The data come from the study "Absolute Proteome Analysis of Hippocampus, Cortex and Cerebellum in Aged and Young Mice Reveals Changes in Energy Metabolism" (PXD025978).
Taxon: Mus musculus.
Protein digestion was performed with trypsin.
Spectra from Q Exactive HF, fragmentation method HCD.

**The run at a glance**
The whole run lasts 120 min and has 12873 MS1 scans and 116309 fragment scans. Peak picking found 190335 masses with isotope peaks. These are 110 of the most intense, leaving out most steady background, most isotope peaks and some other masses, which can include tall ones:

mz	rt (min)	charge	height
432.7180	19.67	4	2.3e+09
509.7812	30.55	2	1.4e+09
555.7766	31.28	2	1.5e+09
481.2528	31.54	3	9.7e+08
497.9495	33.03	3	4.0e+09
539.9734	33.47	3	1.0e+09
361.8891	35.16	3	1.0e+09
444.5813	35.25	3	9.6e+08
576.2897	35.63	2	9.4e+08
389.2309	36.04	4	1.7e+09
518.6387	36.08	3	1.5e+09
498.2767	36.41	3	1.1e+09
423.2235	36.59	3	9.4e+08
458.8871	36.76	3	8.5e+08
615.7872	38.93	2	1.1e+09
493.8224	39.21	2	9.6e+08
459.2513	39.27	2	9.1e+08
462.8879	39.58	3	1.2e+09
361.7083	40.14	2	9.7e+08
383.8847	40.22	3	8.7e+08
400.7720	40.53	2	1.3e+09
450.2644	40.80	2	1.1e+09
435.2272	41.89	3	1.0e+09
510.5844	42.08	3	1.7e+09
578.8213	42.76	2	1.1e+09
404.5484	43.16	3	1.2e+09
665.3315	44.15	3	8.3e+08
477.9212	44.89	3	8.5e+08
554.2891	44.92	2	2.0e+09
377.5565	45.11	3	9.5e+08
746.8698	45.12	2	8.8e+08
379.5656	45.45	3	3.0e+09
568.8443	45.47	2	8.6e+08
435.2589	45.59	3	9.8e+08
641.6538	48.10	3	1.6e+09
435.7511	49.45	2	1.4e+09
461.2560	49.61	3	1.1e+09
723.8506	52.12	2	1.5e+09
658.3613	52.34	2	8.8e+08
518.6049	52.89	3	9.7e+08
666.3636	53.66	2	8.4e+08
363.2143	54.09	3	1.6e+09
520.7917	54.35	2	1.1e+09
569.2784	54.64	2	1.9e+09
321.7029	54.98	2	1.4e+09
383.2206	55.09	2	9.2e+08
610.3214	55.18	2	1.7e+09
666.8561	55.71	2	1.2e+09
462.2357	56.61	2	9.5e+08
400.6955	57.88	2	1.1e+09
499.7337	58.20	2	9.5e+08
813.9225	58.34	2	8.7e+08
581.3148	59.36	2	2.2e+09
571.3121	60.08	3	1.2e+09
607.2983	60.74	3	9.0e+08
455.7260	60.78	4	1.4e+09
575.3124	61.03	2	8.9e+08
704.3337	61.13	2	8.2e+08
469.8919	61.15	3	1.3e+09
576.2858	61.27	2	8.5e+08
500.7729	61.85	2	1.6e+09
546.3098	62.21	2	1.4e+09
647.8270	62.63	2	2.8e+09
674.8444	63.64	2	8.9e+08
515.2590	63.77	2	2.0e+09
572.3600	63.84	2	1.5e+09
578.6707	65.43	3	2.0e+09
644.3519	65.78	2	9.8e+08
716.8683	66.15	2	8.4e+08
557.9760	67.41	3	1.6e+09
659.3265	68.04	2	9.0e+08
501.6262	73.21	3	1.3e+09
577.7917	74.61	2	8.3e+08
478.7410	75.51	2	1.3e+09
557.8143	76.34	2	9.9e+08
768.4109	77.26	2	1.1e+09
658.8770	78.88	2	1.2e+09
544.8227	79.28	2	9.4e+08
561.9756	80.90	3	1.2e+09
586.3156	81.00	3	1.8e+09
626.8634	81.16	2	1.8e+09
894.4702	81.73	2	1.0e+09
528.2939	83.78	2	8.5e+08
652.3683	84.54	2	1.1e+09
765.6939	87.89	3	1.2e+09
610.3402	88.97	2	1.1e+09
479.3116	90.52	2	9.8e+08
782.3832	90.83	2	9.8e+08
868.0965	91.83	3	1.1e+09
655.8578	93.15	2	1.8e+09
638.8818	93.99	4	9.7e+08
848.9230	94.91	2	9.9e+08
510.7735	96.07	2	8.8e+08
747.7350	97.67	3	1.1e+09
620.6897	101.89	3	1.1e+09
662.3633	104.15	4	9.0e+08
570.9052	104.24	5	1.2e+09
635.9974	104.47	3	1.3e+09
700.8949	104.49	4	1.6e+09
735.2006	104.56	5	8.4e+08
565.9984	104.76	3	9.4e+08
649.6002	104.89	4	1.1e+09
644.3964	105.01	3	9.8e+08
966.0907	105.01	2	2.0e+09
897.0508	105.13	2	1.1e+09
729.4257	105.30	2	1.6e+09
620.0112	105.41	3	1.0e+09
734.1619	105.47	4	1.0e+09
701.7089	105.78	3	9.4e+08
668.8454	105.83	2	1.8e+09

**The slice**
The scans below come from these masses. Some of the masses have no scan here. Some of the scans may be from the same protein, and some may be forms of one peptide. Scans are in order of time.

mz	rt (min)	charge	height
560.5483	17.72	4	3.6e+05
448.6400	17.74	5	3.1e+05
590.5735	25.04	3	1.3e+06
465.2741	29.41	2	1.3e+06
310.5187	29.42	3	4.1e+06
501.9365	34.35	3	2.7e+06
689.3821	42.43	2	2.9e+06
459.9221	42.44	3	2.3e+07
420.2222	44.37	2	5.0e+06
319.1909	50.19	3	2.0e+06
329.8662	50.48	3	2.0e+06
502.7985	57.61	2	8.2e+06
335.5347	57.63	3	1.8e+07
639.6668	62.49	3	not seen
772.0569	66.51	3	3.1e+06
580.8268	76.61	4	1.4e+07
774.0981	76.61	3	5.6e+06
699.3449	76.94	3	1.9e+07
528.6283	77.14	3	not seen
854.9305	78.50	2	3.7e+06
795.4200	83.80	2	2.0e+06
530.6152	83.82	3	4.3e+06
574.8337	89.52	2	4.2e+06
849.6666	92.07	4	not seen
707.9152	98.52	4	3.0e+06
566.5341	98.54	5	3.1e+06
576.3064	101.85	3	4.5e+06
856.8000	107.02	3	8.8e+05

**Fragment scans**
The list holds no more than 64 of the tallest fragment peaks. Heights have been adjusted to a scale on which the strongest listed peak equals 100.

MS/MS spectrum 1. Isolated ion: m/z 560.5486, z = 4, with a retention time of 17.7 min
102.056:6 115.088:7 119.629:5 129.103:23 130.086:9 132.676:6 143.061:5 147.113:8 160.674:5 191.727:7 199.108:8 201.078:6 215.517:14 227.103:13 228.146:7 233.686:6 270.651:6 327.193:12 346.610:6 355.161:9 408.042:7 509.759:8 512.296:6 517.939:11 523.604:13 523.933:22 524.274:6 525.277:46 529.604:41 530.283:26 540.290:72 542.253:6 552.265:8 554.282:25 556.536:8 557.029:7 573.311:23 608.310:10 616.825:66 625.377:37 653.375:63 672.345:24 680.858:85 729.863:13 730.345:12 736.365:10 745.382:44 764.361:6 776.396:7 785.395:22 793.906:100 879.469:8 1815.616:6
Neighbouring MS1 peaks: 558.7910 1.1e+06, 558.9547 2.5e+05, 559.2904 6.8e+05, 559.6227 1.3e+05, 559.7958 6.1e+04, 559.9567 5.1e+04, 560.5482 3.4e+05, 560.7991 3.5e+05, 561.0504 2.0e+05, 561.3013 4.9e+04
Sequences that fit: {"ARPSQLPEQSSSAQQNARRK": "90%"}
From: a variant or close relative of Kinesin-like protein KIF2A (Kif2a, P28740)
Assignments: 102.06 immonium E; 129.10 y1-H2O; 130.09 y1-NH3; 147.11 y1; 199.11 PE-CO internal; 227.10 PE internal; 228.15 b2; 270.65 b5(2+); 327.19 b6(2+); 355.16 PEQ internal; 512.30 a5; 529.60 y14(3+); 540.29 b5; 573.31 y10(2+); 608.31 y11-NH3(2+); 616.83 y11(2+); 625.38 a6; 653.38 b6; 672.35 y12-NH3(2+); 680.86 y12(2+); 745.38 y13(2+); 785.40 y14-NH3(2+); 793.91 y14(2+); 879.47 b8

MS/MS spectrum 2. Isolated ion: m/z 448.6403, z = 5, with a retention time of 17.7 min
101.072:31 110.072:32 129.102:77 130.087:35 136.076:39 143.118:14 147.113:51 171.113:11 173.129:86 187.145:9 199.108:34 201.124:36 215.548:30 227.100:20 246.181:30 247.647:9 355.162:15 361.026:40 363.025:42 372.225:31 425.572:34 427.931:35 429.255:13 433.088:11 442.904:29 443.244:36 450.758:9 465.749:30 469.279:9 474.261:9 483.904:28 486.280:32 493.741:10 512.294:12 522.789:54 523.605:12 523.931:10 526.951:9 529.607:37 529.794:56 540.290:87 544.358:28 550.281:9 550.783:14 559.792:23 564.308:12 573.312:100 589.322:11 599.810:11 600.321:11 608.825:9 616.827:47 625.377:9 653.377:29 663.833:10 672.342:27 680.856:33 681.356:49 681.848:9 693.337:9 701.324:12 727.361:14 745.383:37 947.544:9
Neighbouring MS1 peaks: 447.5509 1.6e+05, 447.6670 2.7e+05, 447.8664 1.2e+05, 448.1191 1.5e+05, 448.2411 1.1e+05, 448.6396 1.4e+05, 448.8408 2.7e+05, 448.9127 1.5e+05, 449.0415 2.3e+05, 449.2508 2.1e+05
The same neutral mass as scan 1, in a different charge state and at about the same time. Shared peaks include scan 1's b5, b6, y1, y10(2+), y11(2+), y12(2+), y13(2+) and y14(3+).
Sequences that fit: {"ARPSQLPEQSSSAQQNARRK": "99%"}
From: a variant or close relative of Kinesin-like protein KIF2A (Kif2a, P28740)
Assignments: 101.07 immonium Q; 129.10 y1-H2O; 130.09 y1-NH3; 147.11 y1; 355.16 PEQ internal; 450.76 y7(2+); 486.28 y8(2+); 512.29 a5; 529.61 y14(3+); 529.79 y9(2+); 540.29 b5; 564.31 y10-H2O(2+); 573.31 y10(2+); 616.83 y11(2+); 625.38 a6; 653.38 b6; 672.34 y12-NH3(2+); 680.86 y12(2+); 681.36 y12(2+) M+1; 745.38 y13(2+)

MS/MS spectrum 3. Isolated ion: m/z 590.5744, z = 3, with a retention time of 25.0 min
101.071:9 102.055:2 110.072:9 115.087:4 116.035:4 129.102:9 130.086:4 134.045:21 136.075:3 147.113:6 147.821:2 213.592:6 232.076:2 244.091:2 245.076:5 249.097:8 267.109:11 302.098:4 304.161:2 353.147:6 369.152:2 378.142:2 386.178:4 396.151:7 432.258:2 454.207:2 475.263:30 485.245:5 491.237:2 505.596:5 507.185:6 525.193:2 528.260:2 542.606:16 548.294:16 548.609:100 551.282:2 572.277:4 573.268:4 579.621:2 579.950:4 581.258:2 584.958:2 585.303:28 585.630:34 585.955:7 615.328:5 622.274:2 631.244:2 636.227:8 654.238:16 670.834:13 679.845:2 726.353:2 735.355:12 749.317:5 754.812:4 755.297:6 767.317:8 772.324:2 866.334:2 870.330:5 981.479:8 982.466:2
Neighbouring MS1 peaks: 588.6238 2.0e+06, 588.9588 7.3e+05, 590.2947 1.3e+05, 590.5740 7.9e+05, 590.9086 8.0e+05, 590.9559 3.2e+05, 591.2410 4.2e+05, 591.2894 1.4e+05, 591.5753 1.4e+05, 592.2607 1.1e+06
Sequences that fit: {"EHEEELCQSGHATGQD": "99%"}
From: Gasdermin-E (Gsdme, Q9Z2D3)
Assignments: 101.07 immonium Q; 102.06 a1; 110.07 immonium H; 116.04 y1-H2O; 134.05 y1; 244.09 y2-H2O; 245.08 y2-NH3; 249.10 b2-H2O; 267.11 b2; 302.10 y3-NH3; 378.14 b3-H2O; 396.15 b3; 507.19 b4-H2O; 525.19 b4; 631.24 b11-H2O(2+); 636.23 b5-H2O; 654.24 b5; 749.32 b6-H2O; 754.81 b14(2+); 755.30 y8-NH3; 767.32 b6; 772.32 y8; 870.33 b7

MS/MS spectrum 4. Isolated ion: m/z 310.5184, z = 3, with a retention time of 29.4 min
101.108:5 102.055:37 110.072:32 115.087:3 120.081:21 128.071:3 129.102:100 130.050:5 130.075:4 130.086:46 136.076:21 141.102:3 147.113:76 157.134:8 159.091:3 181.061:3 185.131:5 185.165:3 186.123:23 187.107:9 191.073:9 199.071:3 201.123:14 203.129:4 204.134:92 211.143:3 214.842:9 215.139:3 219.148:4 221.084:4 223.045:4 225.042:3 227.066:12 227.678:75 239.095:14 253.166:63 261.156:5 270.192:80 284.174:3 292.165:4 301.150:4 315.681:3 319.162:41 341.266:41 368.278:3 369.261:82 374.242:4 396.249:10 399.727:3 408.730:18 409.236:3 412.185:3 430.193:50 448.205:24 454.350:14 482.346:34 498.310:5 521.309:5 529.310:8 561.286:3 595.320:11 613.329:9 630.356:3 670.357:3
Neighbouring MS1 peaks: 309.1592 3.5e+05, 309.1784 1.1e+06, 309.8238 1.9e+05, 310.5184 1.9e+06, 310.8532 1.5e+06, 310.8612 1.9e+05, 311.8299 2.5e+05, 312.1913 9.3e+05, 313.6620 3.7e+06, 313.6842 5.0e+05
Sequences that fit: {"LRVLEDGK": "99%"}
From: Kinesin-like protein KIF2A (Kif2a, P28740)
Assignments: 101.11 immonium K; 102.06 immonium E; 129.10 y1-H2O; 130.09 y1-NH3; 147.11 y1; 185.13 b3(2+); 186.12 y2-H2O; 187.11 y2-NH3; 204.13 y2; 253.17 b2-NH3; 270.19 b2; 301.15 y3-H2O; 319.16 y3; 341.27 a3; 369.26 b3; 399.73 y7-H2O(2+); 408.73 y7(2+); 430.19 y4-H2O; 448.21 y4; 454.35 a4; 482.35 b4; 561.29 y5

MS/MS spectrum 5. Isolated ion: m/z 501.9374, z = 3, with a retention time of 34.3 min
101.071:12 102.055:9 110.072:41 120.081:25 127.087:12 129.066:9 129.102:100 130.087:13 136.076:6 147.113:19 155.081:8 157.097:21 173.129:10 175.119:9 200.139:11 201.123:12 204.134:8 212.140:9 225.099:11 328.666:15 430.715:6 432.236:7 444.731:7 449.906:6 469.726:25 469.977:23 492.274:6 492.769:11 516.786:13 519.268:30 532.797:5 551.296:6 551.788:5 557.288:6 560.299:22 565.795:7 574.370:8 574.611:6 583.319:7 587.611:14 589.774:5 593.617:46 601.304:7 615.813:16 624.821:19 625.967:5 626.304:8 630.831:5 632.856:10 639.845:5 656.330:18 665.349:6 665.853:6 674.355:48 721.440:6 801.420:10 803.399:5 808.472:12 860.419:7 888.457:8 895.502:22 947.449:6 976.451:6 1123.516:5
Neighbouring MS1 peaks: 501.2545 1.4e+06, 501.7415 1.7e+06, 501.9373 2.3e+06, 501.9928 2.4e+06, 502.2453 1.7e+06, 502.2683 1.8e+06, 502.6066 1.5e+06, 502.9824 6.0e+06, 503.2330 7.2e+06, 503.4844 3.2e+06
Sequences that fit: {"GVVESHSSFGTLRK": "99%"}
From: Gasdermin-E (Gsdme, Q9Z2D3)
Assignments: 102.06 immonium E; 110.07 immonium H; 120.08 immonium F; 129.10 a2; 130.09 y1-NH3; 147.11 y1; 157.10 b2; 200.14 y3-NH3(2+); 225.10 SH internal; 449.91 y12(3+); 516.79 y9(2+); 551.30 y10-H2O(2+); 551.79 y10-NH3(2+); 560.30 y10(2+); 574.37 y5; 601.30 b12(2+); 615.81 y11-H2O(2+); 624.82 y11(2+); 665.35 y12-H2O(2+); 665.85 y12-NH3(2+); 674.36 y12(2+); 721.44 y6; 808.47 y7; 895.50 y8
Further peaks fit a co-eluting peptide: AGPGGTRSAAGSSSGFHSWAR, 4+, precursor 501.74. Ions: 129.07 b2; 175.12 y1; 432.24 y3; 519.27 y4; 656.33 y5; 803.40 y6; 860.42 y7; 947.45 y8

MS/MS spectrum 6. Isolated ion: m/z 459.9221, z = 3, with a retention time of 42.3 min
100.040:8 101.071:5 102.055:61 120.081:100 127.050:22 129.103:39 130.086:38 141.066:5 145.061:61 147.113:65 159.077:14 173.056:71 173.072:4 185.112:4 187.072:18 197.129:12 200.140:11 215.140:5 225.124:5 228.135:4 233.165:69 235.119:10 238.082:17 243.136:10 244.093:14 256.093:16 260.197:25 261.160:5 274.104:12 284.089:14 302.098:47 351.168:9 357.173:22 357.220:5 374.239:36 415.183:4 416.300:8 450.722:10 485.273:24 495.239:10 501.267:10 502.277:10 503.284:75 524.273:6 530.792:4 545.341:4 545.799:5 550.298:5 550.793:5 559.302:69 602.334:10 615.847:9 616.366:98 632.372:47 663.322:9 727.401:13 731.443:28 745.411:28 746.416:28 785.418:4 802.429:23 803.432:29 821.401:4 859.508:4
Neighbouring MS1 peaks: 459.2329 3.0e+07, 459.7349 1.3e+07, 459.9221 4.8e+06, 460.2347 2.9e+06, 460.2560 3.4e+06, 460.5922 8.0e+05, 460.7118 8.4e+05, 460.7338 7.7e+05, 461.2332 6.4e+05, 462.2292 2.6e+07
Sequences that fit: {"FIGGSGQVSERIK": "99%"}
From: Amine oxidase [flavin-containing] B (Maob, Q8BW75)
Assignments: 101.07 immonium Q; 102.06 immonium E; 120.08 immonium F; 129.10 y1-H2O; 130.09 y1-NH3; 147.11 y1; 200.14 y3-NH3(2+); 228.14 IGG internal; 233.17 a2; 260.20 y2; 261.16 b2; 357.22 y6-H2O(2+); 416.30 y3; 502.28 y9(2+); 530.79 y10(2+); 545.34 y4; 550.30 y11-H2O(2+); 550.79 y11-NH3(2+); 559.30 y11(2+); 615.85 y12(2+); 632.37 y5; 731.44 y6; 859.51 y7

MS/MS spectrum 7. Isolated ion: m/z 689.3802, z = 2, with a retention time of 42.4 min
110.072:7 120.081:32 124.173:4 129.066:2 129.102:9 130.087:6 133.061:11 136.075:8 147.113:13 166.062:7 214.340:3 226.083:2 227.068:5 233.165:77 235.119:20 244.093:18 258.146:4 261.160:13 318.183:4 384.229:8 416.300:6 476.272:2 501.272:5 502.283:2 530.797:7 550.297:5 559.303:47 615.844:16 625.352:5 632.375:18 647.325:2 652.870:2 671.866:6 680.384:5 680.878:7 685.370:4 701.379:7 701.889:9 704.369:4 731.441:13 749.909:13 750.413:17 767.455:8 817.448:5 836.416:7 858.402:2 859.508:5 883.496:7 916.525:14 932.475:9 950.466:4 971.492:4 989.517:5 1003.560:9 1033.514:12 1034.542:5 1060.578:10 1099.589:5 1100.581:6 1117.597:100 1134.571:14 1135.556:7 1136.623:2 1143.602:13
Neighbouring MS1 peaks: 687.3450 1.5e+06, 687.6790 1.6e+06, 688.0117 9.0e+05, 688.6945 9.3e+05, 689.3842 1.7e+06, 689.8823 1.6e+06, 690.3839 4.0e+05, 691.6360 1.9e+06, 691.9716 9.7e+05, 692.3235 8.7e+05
The same neutral mass as scan 6, at another charge and at about the same time. Shared peaks include scan 6's y3, y5, y6, y7, y9(2+), y10(2+), y11(2+) and y12(2+).
Sequences that fit: {"FIGGSGQVSERIK": "99%"}
From: Amine oxidase [flavin-containing] B (Maob, Q8BW75)
Assignments: 120.08 immonium F; 129.10 y1-H2O; 130.09 y1-NH3; 147.11 y1; 233.17 a2; 261.16 b2; 318.18 b3; 416.30 y3; 502.28 y9(2+); 530.80 y10(2+); 550.30 y11-H2O(2+); 559.30 y11(2+); 615.84 y12(2+); 632.38 y5; 647.33 b7; 680.38 p-H2O(2+); 680.88 p-NH3(2+); 731.44 y6; 859.51 y7; 916.53 y8; 1003.56 y9; 1060.58 y10; 1099.59 y11-H2O; 1100.58 y11-NH3; 1117.60 y11

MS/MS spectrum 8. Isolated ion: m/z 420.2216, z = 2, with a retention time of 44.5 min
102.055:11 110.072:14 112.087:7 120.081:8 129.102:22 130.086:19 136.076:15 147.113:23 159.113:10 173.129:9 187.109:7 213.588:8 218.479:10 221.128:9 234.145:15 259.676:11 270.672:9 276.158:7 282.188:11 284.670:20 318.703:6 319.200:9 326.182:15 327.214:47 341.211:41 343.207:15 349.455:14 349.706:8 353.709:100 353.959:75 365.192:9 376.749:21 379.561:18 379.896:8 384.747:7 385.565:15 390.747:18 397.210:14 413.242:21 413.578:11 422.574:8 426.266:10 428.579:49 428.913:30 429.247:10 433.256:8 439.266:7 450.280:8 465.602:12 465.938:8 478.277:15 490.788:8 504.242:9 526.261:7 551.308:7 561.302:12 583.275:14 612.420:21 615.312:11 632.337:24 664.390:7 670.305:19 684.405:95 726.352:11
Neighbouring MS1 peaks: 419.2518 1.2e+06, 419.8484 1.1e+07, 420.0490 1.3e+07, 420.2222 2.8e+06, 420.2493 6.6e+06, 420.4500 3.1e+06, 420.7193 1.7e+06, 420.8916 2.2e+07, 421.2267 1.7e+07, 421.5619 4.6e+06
Sequences that fit: {"LCELYAK": "30%", "ICELYAK": "30%", "LAQEYSK via the M+1 peak": "10%", "anything else": "30%"}
From: Amine oxidase [flavin-containing] B (Maob, Q8BW75) (or a close relative), if the peptide is right
Assignments for the leading candidate: 102.06 immonium E; 129.10 y1-H2O; 130.09 y1-NH3; 136.08 immonium Y; 147.11 y1; 726.35 y6

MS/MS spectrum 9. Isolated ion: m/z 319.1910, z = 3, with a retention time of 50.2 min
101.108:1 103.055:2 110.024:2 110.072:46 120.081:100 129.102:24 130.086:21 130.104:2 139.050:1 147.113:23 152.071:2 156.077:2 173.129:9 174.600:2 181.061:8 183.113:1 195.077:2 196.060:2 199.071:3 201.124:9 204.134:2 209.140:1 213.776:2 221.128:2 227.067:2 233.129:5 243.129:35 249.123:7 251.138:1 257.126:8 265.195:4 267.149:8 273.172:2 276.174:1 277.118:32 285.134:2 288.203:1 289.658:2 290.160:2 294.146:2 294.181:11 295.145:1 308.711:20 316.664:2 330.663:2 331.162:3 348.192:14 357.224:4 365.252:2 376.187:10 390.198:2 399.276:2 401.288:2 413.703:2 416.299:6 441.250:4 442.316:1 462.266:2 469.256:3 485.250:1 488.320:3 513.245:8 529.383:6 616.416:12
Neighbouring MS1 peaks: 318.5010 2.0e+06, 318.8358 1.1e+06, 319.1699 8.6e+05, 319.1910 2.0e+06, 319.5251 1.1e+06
Sequences that fit: {"(pyro)-QDLSKILR": "90%"}
From: Protein FAM98A (Fam98a, Q3TJZ6)
Assignments: 101.11 immonium K; 199.07 a2; 227.07 b2; 265.20 y4(2+); 288.20 y2; 308.71 y5(2+); 365.25 y6(2+); 401.29 y3; 529.38 y4; 616.42 y5

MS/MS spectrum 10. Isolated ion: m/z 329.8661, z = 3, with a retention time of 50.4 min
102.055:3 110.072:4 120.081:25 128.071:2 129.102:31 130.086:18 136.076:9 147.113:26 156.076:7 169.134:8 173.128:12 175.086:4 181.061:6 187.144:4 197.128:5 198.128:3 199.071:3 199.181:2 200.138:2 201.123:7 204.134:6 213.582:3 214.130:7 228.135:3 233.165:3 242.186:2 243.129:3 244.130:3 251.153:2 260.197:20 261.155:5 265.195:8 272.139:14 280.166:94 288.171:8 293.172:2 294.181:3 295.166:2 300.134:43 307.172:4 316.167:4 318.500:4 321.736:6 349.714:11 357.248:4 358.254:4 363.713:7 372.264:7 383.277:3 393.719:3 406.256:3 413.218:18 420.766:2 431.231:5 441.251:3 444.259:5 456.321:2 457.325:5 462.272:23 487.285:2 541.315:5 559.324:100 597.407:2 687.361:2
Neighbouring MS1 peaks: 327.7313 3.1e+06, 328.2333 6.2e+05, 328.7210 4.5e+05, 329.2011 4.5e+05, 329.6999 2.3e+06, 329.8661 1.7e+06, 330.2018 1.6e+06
Sequences that fit: {"EDTLRLLK": "90%"}
From: Rho guanine nucleotide exchange factor TIAM1 (Tiam1, Q60610)
Assignments: 102.06 a1; 129.10 y1-H2O; 130.09 y1-NH3; 147.11 y1; 187.14 y3(2+); 242.19 y2-H2O; 260.20 y2; 265.20 y4(2+); 321.74 y5(2+); 372.26 y6(2+); 420.77 y7-H2O(2+)

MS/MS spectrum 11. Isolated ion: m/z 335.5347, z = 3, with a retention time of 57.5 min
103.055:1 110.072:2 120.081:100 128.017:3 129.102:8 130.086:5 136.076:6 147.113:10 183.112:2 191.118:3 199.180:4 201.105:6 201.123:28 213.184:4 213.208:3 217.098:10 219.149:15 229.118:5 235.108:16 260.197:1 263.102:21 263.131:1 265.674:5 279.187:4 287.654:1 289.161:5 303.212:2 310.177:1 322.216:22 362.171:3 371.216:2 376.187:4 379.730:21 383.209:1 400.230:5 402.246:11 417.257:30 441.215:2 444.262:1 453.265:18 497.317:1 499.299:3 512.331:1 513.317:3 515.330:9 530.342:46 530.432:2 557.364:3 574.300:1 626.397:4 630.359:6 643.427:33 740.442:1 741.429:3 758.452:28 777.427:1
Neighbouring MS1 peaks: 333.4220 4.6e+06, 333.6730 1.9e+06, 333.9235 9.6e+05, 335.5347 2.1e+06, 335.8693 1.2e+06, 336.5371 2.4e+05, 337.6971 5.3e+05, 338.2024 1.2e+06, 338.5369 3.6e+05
Sequences that fit: {"VFDLLNRK": "99%"}
From: Kinesin-like protein KIF2A (Kif2a, P28740)
Assignments: 120.08 immonium F; 129.10 y1-H2O; 130.09 y1-NH3; 147.11 y1; 201.12 DL-CO internal; 219.15 a2; 229.12 DL internal; 235.11 FD-CO internal; 263.10 FD internal; 265.67 y4(2+); 303.21 y2; 322.22 y5(2+); 362.17 b3; 371.22 y6-NH3(2+); 376.19 FDL internal; 379.73 y6(2+); 400.23 y3-NH3; 417.26 y3; 444.26 y7-H2O(2+); 453.27 y7(2+); 497.32 LLNR internal; 512.33 y4-H2O; 513.32 y4-NH3; 530.34 y4; 626.40 y5-NH3; 643.43 y5; 740.44 y6-H2O; 741.43 y6-NH3; 758.45 y6

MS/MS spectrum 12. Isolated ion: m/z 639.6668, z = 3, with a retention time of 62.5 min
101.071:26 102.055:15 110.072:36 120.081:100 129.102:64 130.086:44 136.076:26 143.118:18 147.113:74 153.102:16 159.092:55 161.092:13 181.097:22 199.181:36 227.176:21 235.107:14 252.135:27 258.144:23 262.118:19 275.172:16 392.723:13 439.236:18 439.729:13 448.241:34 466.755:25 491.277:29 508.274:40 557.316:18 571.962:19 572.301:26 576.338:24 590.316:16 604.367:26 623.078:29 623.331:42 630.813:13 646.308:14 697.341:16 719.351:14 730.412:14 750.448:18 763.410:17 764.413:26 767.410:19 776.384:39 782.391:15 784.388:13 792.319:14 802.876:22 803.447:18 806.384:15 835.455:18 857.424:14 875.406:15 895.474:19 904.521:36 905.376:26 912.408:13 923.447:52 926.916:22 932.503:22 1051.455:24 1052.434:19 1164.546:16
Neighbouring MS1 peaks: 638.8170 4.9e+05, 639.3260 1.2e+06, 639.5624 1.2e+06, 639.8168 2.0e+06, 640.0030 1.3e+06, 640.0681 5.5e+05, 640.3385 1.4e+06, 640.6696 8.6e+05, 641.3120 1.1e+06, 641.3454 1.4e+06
Sequences that fit: {"QGRPTINQVFGEGTDAVK": "90%"}
From: Rho guanine nucleotide exchange factor TIAM1 (Tiam1, Q60610)
Assignments: 101.07 a1; 102.06 immonium E; 120.08 immonium F; 129.10 y1-H2O; 130.09 y1-NH3; 147.11 y1; 258.14 y5-H2O(2+); 439.24 b4; 439.73 b8-NH3(2+); 448.24 b8(2+); 572.30 y6-H2O; 590.32 y6; 719.35 y7; 767.41 b7; 776.38 y8; 895.47 b8; 923.45 y9

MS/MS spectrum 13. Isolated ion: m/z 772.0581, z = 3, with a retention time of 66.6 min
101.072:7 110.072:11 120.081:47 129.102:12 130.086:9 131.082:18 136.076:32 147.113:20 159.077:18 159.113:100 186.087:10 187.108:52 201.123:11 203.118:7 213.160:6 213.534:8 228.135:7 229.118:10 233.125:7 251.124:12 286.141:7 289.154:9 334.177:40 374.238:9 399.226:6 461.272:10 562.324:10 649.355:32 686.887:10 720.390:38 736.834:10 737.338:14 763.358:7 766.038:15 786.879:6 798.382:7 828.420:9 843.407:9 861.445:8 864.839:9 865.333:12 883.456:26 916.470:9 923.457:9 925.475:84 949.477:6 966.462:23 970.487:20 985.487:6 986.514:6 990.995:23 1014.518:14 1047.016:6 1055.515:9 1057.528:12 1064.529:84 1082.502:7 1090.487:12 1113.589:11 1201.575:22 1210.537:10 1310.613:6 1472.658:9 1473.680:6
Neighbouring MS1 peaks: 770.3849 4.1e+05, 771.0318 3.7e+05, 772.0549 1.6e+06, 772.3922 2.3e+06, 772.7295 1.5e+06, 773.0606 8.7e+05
Sequences that fit: {"SVFMPRPQAVGSSSYASTSGGLK": "99%"}
From: BRISC complex subunit Abraxas 2 (Abraxas2, Q3TCJ1)
Assignments: 101.07 immonium Q; 120.08 immonium F; 129.10 y1-H2O; 130.09 y1-NH3; 131.08 AS-CO internal; 136.08 immonium Y; 147.11 y1; 159.08 AS internal; 159.11 y3(2+); 187.11 b2; 228.14 AVG internal; 334.18 b3; 374.24 y4; 461.27 y5; 562.32 y6; 649.36 y7; 720.39 y8; 883.46 y9; 916.47 y19-H2O(2+); 925.48 y19(2+); 970.49 y10; 991.00 y20(2+); 1014.52 b9; 1055.52 y21-H2O(2+); 1064.53 y21(2+); 1113.59 b10; 1201.58 y13

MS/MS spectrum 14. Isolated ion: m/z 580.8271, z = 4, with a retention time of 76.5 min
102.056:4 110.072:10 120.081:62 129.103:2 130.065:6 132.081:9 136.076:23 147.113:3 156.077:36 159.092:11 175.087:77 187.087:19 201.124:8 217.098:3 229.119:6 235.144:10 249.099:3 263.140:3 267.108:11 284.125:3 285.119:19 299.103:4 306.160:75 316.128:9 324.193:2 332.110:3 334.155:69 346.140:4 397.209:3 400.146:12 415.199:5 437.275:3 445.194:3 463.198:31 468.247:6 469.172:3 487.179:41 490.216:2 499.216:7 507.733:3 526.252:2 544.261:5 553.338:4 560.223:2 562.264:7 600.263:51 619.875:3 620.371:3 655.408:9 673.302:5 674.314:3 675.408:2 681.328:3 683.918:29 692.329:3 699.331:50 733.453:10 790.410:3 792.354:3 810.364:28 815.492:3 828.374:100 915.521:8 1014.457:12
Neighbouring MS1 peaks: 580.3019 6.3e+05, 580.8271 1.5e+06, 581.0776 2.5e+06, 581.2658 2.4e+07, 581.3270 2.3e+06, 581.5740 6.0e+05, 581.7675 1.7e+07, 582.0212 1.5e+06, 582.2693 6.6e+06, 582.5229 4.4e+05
Sequences that fit: {"YVDLGGSYVGPTQNRILRLAK": "90%"}
From: Amine oxidase [flavin-containing] B (Maob, Q8BW75)
Assignments: 129.10 y1-H2O; 136.08 immonium Y; 147.11 y1; 201.12 y2-NH3; 235.14 a2; 263.14 b2; 437.28 y11(3+); 655.41 y11(2+); 674.31 b7-H2O; 675.41 y12-NH3(2+); 683.92 y12(2+); 692.33 b7; 733.45 y13(2+); 915.52 y17(2+)

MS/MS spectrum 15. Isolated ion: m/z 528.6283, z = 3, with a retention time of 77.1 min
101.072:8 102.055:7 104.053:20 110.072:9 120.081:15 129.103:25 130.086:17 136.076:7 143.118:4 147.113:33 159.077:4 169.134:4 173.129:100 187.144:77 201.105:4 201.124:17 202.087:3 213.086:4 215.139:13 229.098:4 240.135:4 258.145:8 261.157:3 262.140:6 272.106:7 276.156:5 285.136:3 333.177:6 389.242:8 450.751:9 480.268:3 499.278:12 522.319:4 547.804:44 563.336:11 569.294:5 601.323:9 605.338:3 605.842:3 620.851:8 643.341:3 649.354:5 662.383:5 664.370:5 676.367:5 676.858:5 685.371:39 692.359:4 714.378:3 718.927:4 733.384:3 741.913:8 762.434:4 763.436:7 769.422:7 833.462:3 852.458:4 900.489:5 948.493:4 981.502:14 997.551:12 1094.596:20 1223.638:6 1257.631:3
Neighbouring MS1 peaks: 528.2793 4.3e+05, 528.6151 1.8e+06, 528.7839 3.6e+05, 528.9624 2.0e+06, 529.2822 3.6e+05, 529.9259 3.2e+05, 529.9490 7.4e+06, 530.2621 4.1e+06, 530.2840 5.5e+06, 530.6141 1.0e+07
Sequences that fit: {"TLEDGVRLVPDLEK": "99%"}
From: Rho guanine nucleotide exchange factor TIAM1 (Tiam1, Q60610)
Assignments: 102.06 immonium E; 129.10 y1-H2O; 130.09 y1-NH3; 147.11 y1; 187.14 a2; 215.14 b2; 258.15 y2-H2O; 276.16 y2; 389.24 y3; 563.34 y10(2+); 601.32 y5; 620.85 y11(2+); 676.37 y12-H2O(2+); 676.86 y12-NH3(2+); 685.37 y12(2+); 741.91 y13(2+)
Further peaks fit a co-eluting peptide: SLGTMPPHVFAIADK, 3+, precursor 528.61. Ions: 201.12 b2; 262.14 y2; 333.18 y3; 664.37 y6; 763.44 y7; 900.49 y8; 997.55 y9; 1094.60 y10

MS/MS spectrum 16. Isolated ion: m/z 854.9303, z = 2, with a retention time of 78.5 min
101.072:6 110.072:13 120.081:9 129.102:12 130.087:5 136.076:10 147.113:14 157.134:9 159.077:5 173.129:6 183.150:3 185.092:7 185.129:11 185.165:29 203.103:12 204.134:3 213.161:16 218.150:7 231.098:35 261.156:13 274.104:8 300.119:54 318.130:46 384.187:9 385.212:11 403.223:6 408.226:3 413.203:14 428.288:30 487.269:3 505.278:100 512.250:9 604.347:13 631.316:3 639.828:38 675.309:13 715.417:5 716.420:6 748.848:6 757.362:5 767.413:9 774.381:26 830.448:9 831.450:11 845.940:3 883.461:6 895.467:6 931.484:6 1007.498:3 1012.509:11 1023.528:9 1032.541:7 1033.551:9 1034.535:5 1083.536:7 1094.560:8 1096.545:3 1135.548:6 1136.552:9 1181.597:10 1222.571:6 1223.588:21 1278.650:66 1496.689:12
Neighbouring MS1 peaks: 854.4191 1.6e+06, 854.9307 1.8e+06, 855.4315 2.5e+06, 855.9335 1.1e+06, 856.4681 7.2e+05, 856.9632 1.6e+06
Sequences that fit: {"TESLPSAQQYVPFGGK": "99%"}
From: Rho guanine nucleotide exchange factor TIAM1 (Tiam1, Q60610)
Assignments: 101.07 immonium Q; 120.08 immonium F; 129.10 y1-H2O; 130.09 y1-NH3; 136.08 immonium Y; 147.11 y1; 159.08 SA internal; 185.09 PS internal; 203.10 a2; 204.13 y2; 231.10 b2; 261.16 y3; 300.12 b3-H2O; 318.13 b3; 384.19 PSAQ internal; 408.23 y4; 413.20 b4-H2O; 505.28 y5; 512.25 PSAQQ internal; 604.35 y6; 631.32 y12-NH3(2+); 639.83 y12(2+); 675.31 PSAQQY internal; 767.41 y7; 895.47 y8; 1023.53 y9; 1094.56 y10; 1181.60 y11; 1278.65 y12

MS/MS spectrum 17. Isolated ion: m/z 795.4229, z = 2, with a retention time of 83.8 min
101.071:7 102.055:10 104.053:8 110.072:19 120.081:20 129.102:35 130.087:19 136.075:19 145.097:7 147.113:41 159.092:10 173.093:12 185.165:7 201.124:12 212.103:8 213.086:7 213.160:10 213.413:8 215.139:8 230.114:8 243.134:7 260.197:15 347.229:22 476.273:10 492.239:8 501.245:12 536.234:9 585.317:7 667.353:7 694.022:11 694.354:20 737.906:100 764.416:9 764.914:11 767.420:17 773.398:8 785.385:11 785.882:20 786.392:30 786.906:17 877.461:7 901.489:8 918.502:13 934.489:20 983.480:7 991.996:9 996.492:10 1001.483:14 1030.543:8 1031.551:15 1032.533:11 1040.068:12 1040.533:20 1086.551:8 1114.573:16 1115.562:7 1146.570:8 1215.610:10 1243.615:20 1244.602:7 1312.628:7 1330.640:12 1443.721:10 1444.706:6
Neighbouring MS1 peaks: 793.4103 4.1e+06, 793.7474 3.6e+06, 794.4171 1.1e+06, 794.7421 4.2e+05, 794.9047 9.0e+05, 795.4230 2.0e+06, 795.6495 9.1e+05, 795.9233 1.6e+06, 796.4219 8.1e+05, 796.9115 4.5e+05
Sequences that fit: {"DWRQSINTIESLK": "99%"}
From: Exocyst complex component 3 (Exoc3, Q6KAR6)
Assignments: 101.07 immonium Q; 102.06 immonium E; 129.10 y1-H2O; 130.09 y1-NH3; 147.11 y1; 159.09 immonium W; 201.12 SI internal; 215.14 TI internal; 243.13 IE internal; 260.20 y2; 347.23 y3; 476.27 y4; 492.24 b8-H2O(2+); 501.25 b8(2+); 737.91 y12(2+); 786.39 b6; 786.91 p-NH3(2+); 983.48 b8-H2O; 1001.48 b8; 1114.57 b9; 1215.61 a10; 1243.62 b10; 1312.63 b11-H2O; 1330.64 b11; 1443.72 b12

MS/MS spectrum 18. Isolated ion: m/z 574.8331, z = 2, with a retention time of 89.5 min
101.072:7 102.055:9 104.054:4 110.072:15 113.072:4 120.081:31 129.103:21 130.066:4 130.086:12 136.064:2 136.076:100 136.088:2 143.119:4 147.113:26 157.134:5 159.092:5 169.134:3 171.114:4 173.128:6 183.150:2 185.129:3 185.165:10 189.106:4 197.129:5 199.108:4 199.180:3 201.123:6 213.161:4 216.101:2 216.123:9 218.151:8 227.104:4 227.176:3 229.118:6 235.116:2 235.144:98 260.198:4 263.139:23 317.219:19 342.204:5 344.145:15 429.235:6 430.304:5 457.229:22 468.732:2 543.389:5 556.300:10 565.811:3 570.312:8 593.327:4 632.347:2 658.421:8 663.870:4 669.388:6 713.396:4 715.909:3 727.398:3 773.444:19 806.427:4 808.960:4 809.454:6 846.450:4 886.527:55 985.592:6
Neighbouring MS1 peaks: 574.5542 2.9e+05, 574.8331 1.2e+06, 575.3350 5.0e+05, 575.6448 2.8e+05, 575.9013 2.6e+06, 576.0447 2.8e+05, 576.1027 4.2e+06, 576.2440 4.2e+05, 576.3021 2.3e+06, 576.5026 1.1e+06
Sequences that fit: {"YVLDDLIVAK": "99%"}
From: Exocyst complex component 3 (Exoc3, Q6KAR6)
Assignments: 129.10 y1-H2O; 130.09 y1-NH3; 136.08 immonium Y; 143.12 VA-CO internal; 147.11 y1; 171.11 VA internal; 185.17 VL-CO internal; 199.18 LI-CO internal; 201.12 y2-NH3; 213.16 VL internal; 218.15 y2; 227.18 LI internal; 229.12 LD internal; 235.14 a2; 263.14 b2; 317.22 y3; 342.20 DLI internal; 344.15 LDD internal; 430.30 y4; 457.23 LDDL internal; 543.39 y5; 658.42 y6; 773.44 y7; 886.53 y8; 985.59 y9

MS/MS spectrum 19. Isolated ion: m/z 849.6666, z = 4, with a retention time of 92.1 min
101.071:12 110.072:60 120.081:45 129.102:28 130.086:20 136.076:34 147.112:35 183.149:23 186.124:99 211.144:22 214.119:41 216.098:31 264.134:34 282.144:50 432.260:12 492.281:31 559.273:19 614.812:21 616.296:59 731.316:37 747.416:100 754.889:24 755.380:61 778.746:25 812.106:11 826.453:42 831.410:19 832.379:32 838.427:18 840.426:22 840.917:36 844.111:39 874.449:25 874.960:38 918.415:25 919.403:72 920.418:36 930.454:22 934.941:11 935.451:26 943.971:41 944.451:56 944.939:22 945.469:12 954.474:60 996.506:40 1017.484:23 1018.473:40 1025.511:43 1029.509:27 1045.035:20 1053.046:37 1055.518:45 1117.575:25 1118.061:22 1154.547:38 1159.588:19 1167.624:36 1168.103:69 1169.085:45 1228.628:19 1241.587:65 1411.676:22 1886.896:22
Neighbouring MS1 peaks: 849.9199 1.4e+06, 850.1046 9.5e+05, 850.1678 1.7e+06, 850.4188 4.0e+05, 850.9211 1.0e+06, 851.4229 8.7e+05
Sequences that fit: unassigned

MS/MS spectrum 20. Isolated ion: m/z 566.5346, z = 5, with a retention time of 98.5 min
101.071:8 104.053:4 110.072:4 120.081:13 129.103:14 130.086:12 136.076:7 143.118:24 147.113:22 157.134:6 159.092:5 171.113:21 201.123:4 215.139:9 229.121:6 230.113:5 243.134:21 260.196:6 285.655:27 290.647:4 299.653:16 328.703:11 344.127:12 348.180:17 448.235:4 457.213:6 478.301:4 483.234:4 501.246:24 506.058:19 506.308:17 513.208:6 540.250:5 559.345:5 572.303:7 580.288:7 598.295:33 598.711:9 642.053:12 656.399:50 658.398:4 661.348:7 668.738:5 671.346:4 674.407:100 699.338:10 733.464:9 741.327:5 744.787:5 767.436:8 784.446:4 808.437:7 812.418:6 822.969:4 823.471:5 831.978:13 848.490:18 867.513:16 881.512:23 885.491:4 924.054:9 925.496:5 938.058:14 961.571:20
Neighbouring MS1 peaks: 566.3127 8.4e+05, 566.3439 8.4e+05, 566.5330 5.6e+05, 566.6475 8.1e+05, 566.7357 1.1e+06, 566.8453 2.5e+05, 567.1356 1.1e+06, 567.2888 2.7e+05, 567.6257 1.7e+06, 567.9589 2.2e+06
Sequences that fit: {"IHYSPPLPMLRNQLISRVPLGSVIK": "90%"}
From: Amine oxidase [flavin-containing] B (Maob, Q8BW75)
Assignments: 101.07 immonium Q; 104.05 immonium M; 110.07 immonium H; 129.10 y1-H2O; 130.09 y1-NH3; 136.08 immonium Y; 147.11 y1; 215.14 y4-NH3(2+); 260.20 y2; 290.65 b5-H2O(2+); 299.65 b5(2+); 348.18 b6(2+); 483.23 b4-H2O; 501.25 b4; 580.29 b5-H2O; 598.30 b5; 642.05 y17(3+); 674.41 y18(3+); 808.44 b7
Further peaks fit a co-eluting peptide: AVLDAAIFLAK, 2+, precursor 566.34. Ions: 171.11 b2; 478.30 y4; 733.46 y7; 848.49 y8; 961.57 y9

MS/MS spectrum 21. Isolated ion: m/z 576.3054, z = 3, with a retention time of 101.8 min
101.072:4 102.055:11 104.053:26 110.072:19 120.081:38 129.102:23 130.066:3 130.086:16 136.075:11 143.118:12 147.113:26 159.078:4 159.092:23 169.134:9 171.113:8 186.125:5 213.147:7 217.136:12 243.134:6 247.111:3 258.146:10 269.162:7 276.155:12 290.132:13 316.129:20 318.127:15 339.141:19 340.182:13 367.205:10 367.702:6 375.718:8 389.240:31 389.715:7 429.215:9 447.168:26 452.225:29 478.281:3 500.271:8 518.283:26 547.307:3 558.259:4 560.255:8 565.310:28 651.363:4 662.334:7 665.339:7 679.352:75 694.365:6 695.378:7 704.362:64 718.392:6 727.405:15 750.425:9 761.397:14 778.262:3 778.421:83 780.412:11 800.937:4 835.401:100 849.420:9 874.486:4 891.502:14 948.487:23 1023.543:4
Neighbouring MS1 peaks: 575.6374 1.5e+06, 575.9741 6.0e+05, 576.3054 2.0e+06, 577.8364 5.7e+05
Sequences that fit: {"TGVFICVDVVFSAIEK": "75%", "anything else": "25%"}
From: Tyrosine-protein phosphatase non-receptor type 20 (Ptpn20, O55082), if the peptide is right
Assignments: 102.06 immonium E; 120.08 immonium F; 129.10 y1-H2O; 130.07 y2-NH3(2+); 130.09 y1-NH3; 147.11 y1; 159.08 b2; 258.15 b3; 276.16 y2; 389.24 y3; 547.31 y5; 835.40 b8

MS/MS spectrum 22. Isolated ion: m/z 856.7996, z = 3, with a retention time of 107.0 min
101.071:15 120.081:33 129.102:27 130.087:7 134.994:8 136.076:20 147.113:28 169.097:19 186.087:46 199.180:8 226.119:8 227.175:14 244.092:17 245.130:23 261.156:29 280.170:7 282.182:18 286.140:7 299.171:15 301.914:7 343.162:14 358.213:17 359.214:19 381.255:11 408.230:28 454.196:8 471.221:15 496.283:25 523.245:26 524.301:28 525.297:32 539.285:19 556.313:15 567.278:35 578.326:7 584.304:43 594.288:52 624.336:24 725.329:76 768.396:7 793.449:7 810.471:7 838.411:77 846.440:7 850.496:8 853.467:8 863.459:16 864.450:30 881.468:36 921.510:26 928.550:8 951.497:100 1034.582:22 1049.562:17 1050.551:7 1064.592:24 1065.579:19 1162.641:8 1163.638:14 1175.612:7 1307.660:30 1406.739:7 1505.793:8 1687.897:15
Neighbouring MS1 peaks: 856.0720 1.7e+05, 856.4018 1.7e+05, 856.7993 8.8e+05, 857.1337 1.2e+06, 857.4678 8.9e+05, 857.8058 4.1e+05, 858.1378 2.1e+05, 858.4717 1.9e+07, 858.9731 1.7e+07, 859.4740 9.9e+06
Sequences that fit: {"ANLGDLPSLPALVDQILLMADFNK": "99%"}
From: Divergent protein kinase domain 1B (Dipk1b, Q99ML4)
Assignments: 101.07 immonium Q; 120.08 immonium F; 129.10 y1-H2O; 130.09 y1-NH3; 147.11 y1; 169.10 PA internal; 186.09 b2; 199.18 IL-CO internal; 227.18 IL internal; 244.09 DQ internal; 245.13 LM internal; 261.16 y2; 282.18 LPA internal; 286.14 LGD internal; 299.17 b3; 343.16 VDQ internal; 358.21 LLM internal; 408.23 y3; 454.20 b5-NH3; 471.22 b5; 523.25 y4; 556.31 a6; 567.28 b6-NH3; 584.30 b6; 594.29 y5; 624.34 PALVDQ internal; 725.33 y6; 768.40 b8; 838.41 y7; 863.46 b9-H2O; 864.45 b9-NH3; 881.47 b9; 951.50 y8; 1049.56 b11; 1064.59 y9; 1162.64 b12; 1175.61 y10-NH3; 1307.66 y11; 1406.74 y12; 1687.90 y15

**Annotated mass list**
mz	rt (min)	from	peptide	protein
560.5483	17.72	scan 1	ARPSQLPEQSSSAQQNARRK	a variant or close relative of Kif2a
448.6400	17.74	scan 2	ARPSQLPEQSSSAQQNARRK	a variant or close relative of Kif2a
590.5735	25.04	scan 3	EHEEELCQSGHATGQD	Gsdme
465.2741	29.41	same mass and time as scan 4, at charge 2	LRVLEDGK	Kif2a
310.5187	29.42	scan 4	LRVLEDGK	Kif2a
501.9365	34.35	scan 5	GVVESHSSFGTLRK	Gsdme
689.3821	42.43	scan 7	FIGGSGQVSERIK	Maob
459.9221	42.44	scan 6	FIGGSGQVSERIK	Maob
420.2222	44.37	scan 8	LCELYAK (only a guess)	Maob (or a close relative), if the peptide is right
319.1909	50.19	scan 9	(pyro)-QDLSKILR	Fam98a
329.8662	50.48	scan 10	EDTLRLLK	Tiam1
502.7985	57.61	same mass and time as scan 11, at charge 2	VFDLLNRK	Kif2a
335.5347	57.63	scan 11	VFDLLNRK	Kif2a
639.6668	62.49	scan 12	QGRPTINQVFGEGTDAVK	Tiam1
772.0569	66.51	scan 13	SVFMPRPQAVGSSSYASTSGGLK	Abraxas2
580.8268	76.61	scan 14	YVDLGGSYVGPTQNRILRLAK	Maob
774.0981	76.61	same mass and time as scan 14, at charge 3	YVDLGGSYVGPTQNRILRLAK	Maob
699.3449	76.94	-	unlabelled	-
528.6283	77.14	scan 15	TLEDGVRLVPDLEK	Tiam1
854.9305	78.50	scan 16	TESLPSAQQYVPFGGK	Tiam1
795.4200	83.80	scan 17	DWRQSINTIESLK	Exoc3
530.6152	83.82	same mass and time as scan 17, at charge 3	DWRQSINTIESLK	Exoc3
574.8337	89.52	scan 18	YVLDDLIVAK	Exoc3
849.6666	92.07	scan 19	unlabelled	-
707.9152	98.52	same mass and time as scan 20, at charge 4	IHYSPPLPMLRNQLISRVPLGSVIK	Maob
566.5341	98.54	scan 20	IHYSPPLPMLRNQLISRVPLGSVIK	Maob
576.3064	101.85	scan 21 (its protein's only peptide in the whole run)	TGVFICVDVVFSAIEK (uncertain)	Ptpn20, if the peptide is right (rests on one peptide)
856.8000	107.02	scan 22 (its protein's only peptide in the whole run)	ANLGDLPSLPALVDQILLMADFNK	Dipk1b (rests on one peptide)

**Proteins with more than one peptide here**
- Scans 1, 2, 4 and 11: 3 peptides of Kinesin-like protein KIF2A (Kif2a, P28740) or of its close relatives.
- Scans 3 and 5: 2 peptides of Gasdermin-E (Gsdme, Q9Z2D3). These scans cover residues 107-120 and 497-512 of its 512 residues.
- Scans 6, 7, 14 and 20: 3 peptides of Amine oxidase [flavin-containing] B (Maob, Q8BW75). These scans cover residues 53-73, 210-222 and 272-296 of its 520 residues. Scan 8 may belong here too.
- Scans 10, 12, 15 and 16: 4 peptides of Rho guanine nucleotide exchange factor TIAM1 (Tiam1, Q60610). These scans cover residues 557-564, 707-724, 1101-1114 and 1405-1420 of its 1591 residues.
- Scans 17 and 18: 2 peptides of Exocyst complex component 3 (Exoc3, Q6KAR6). These scans cover residues 95-107 and 295-304 of its 755 residues.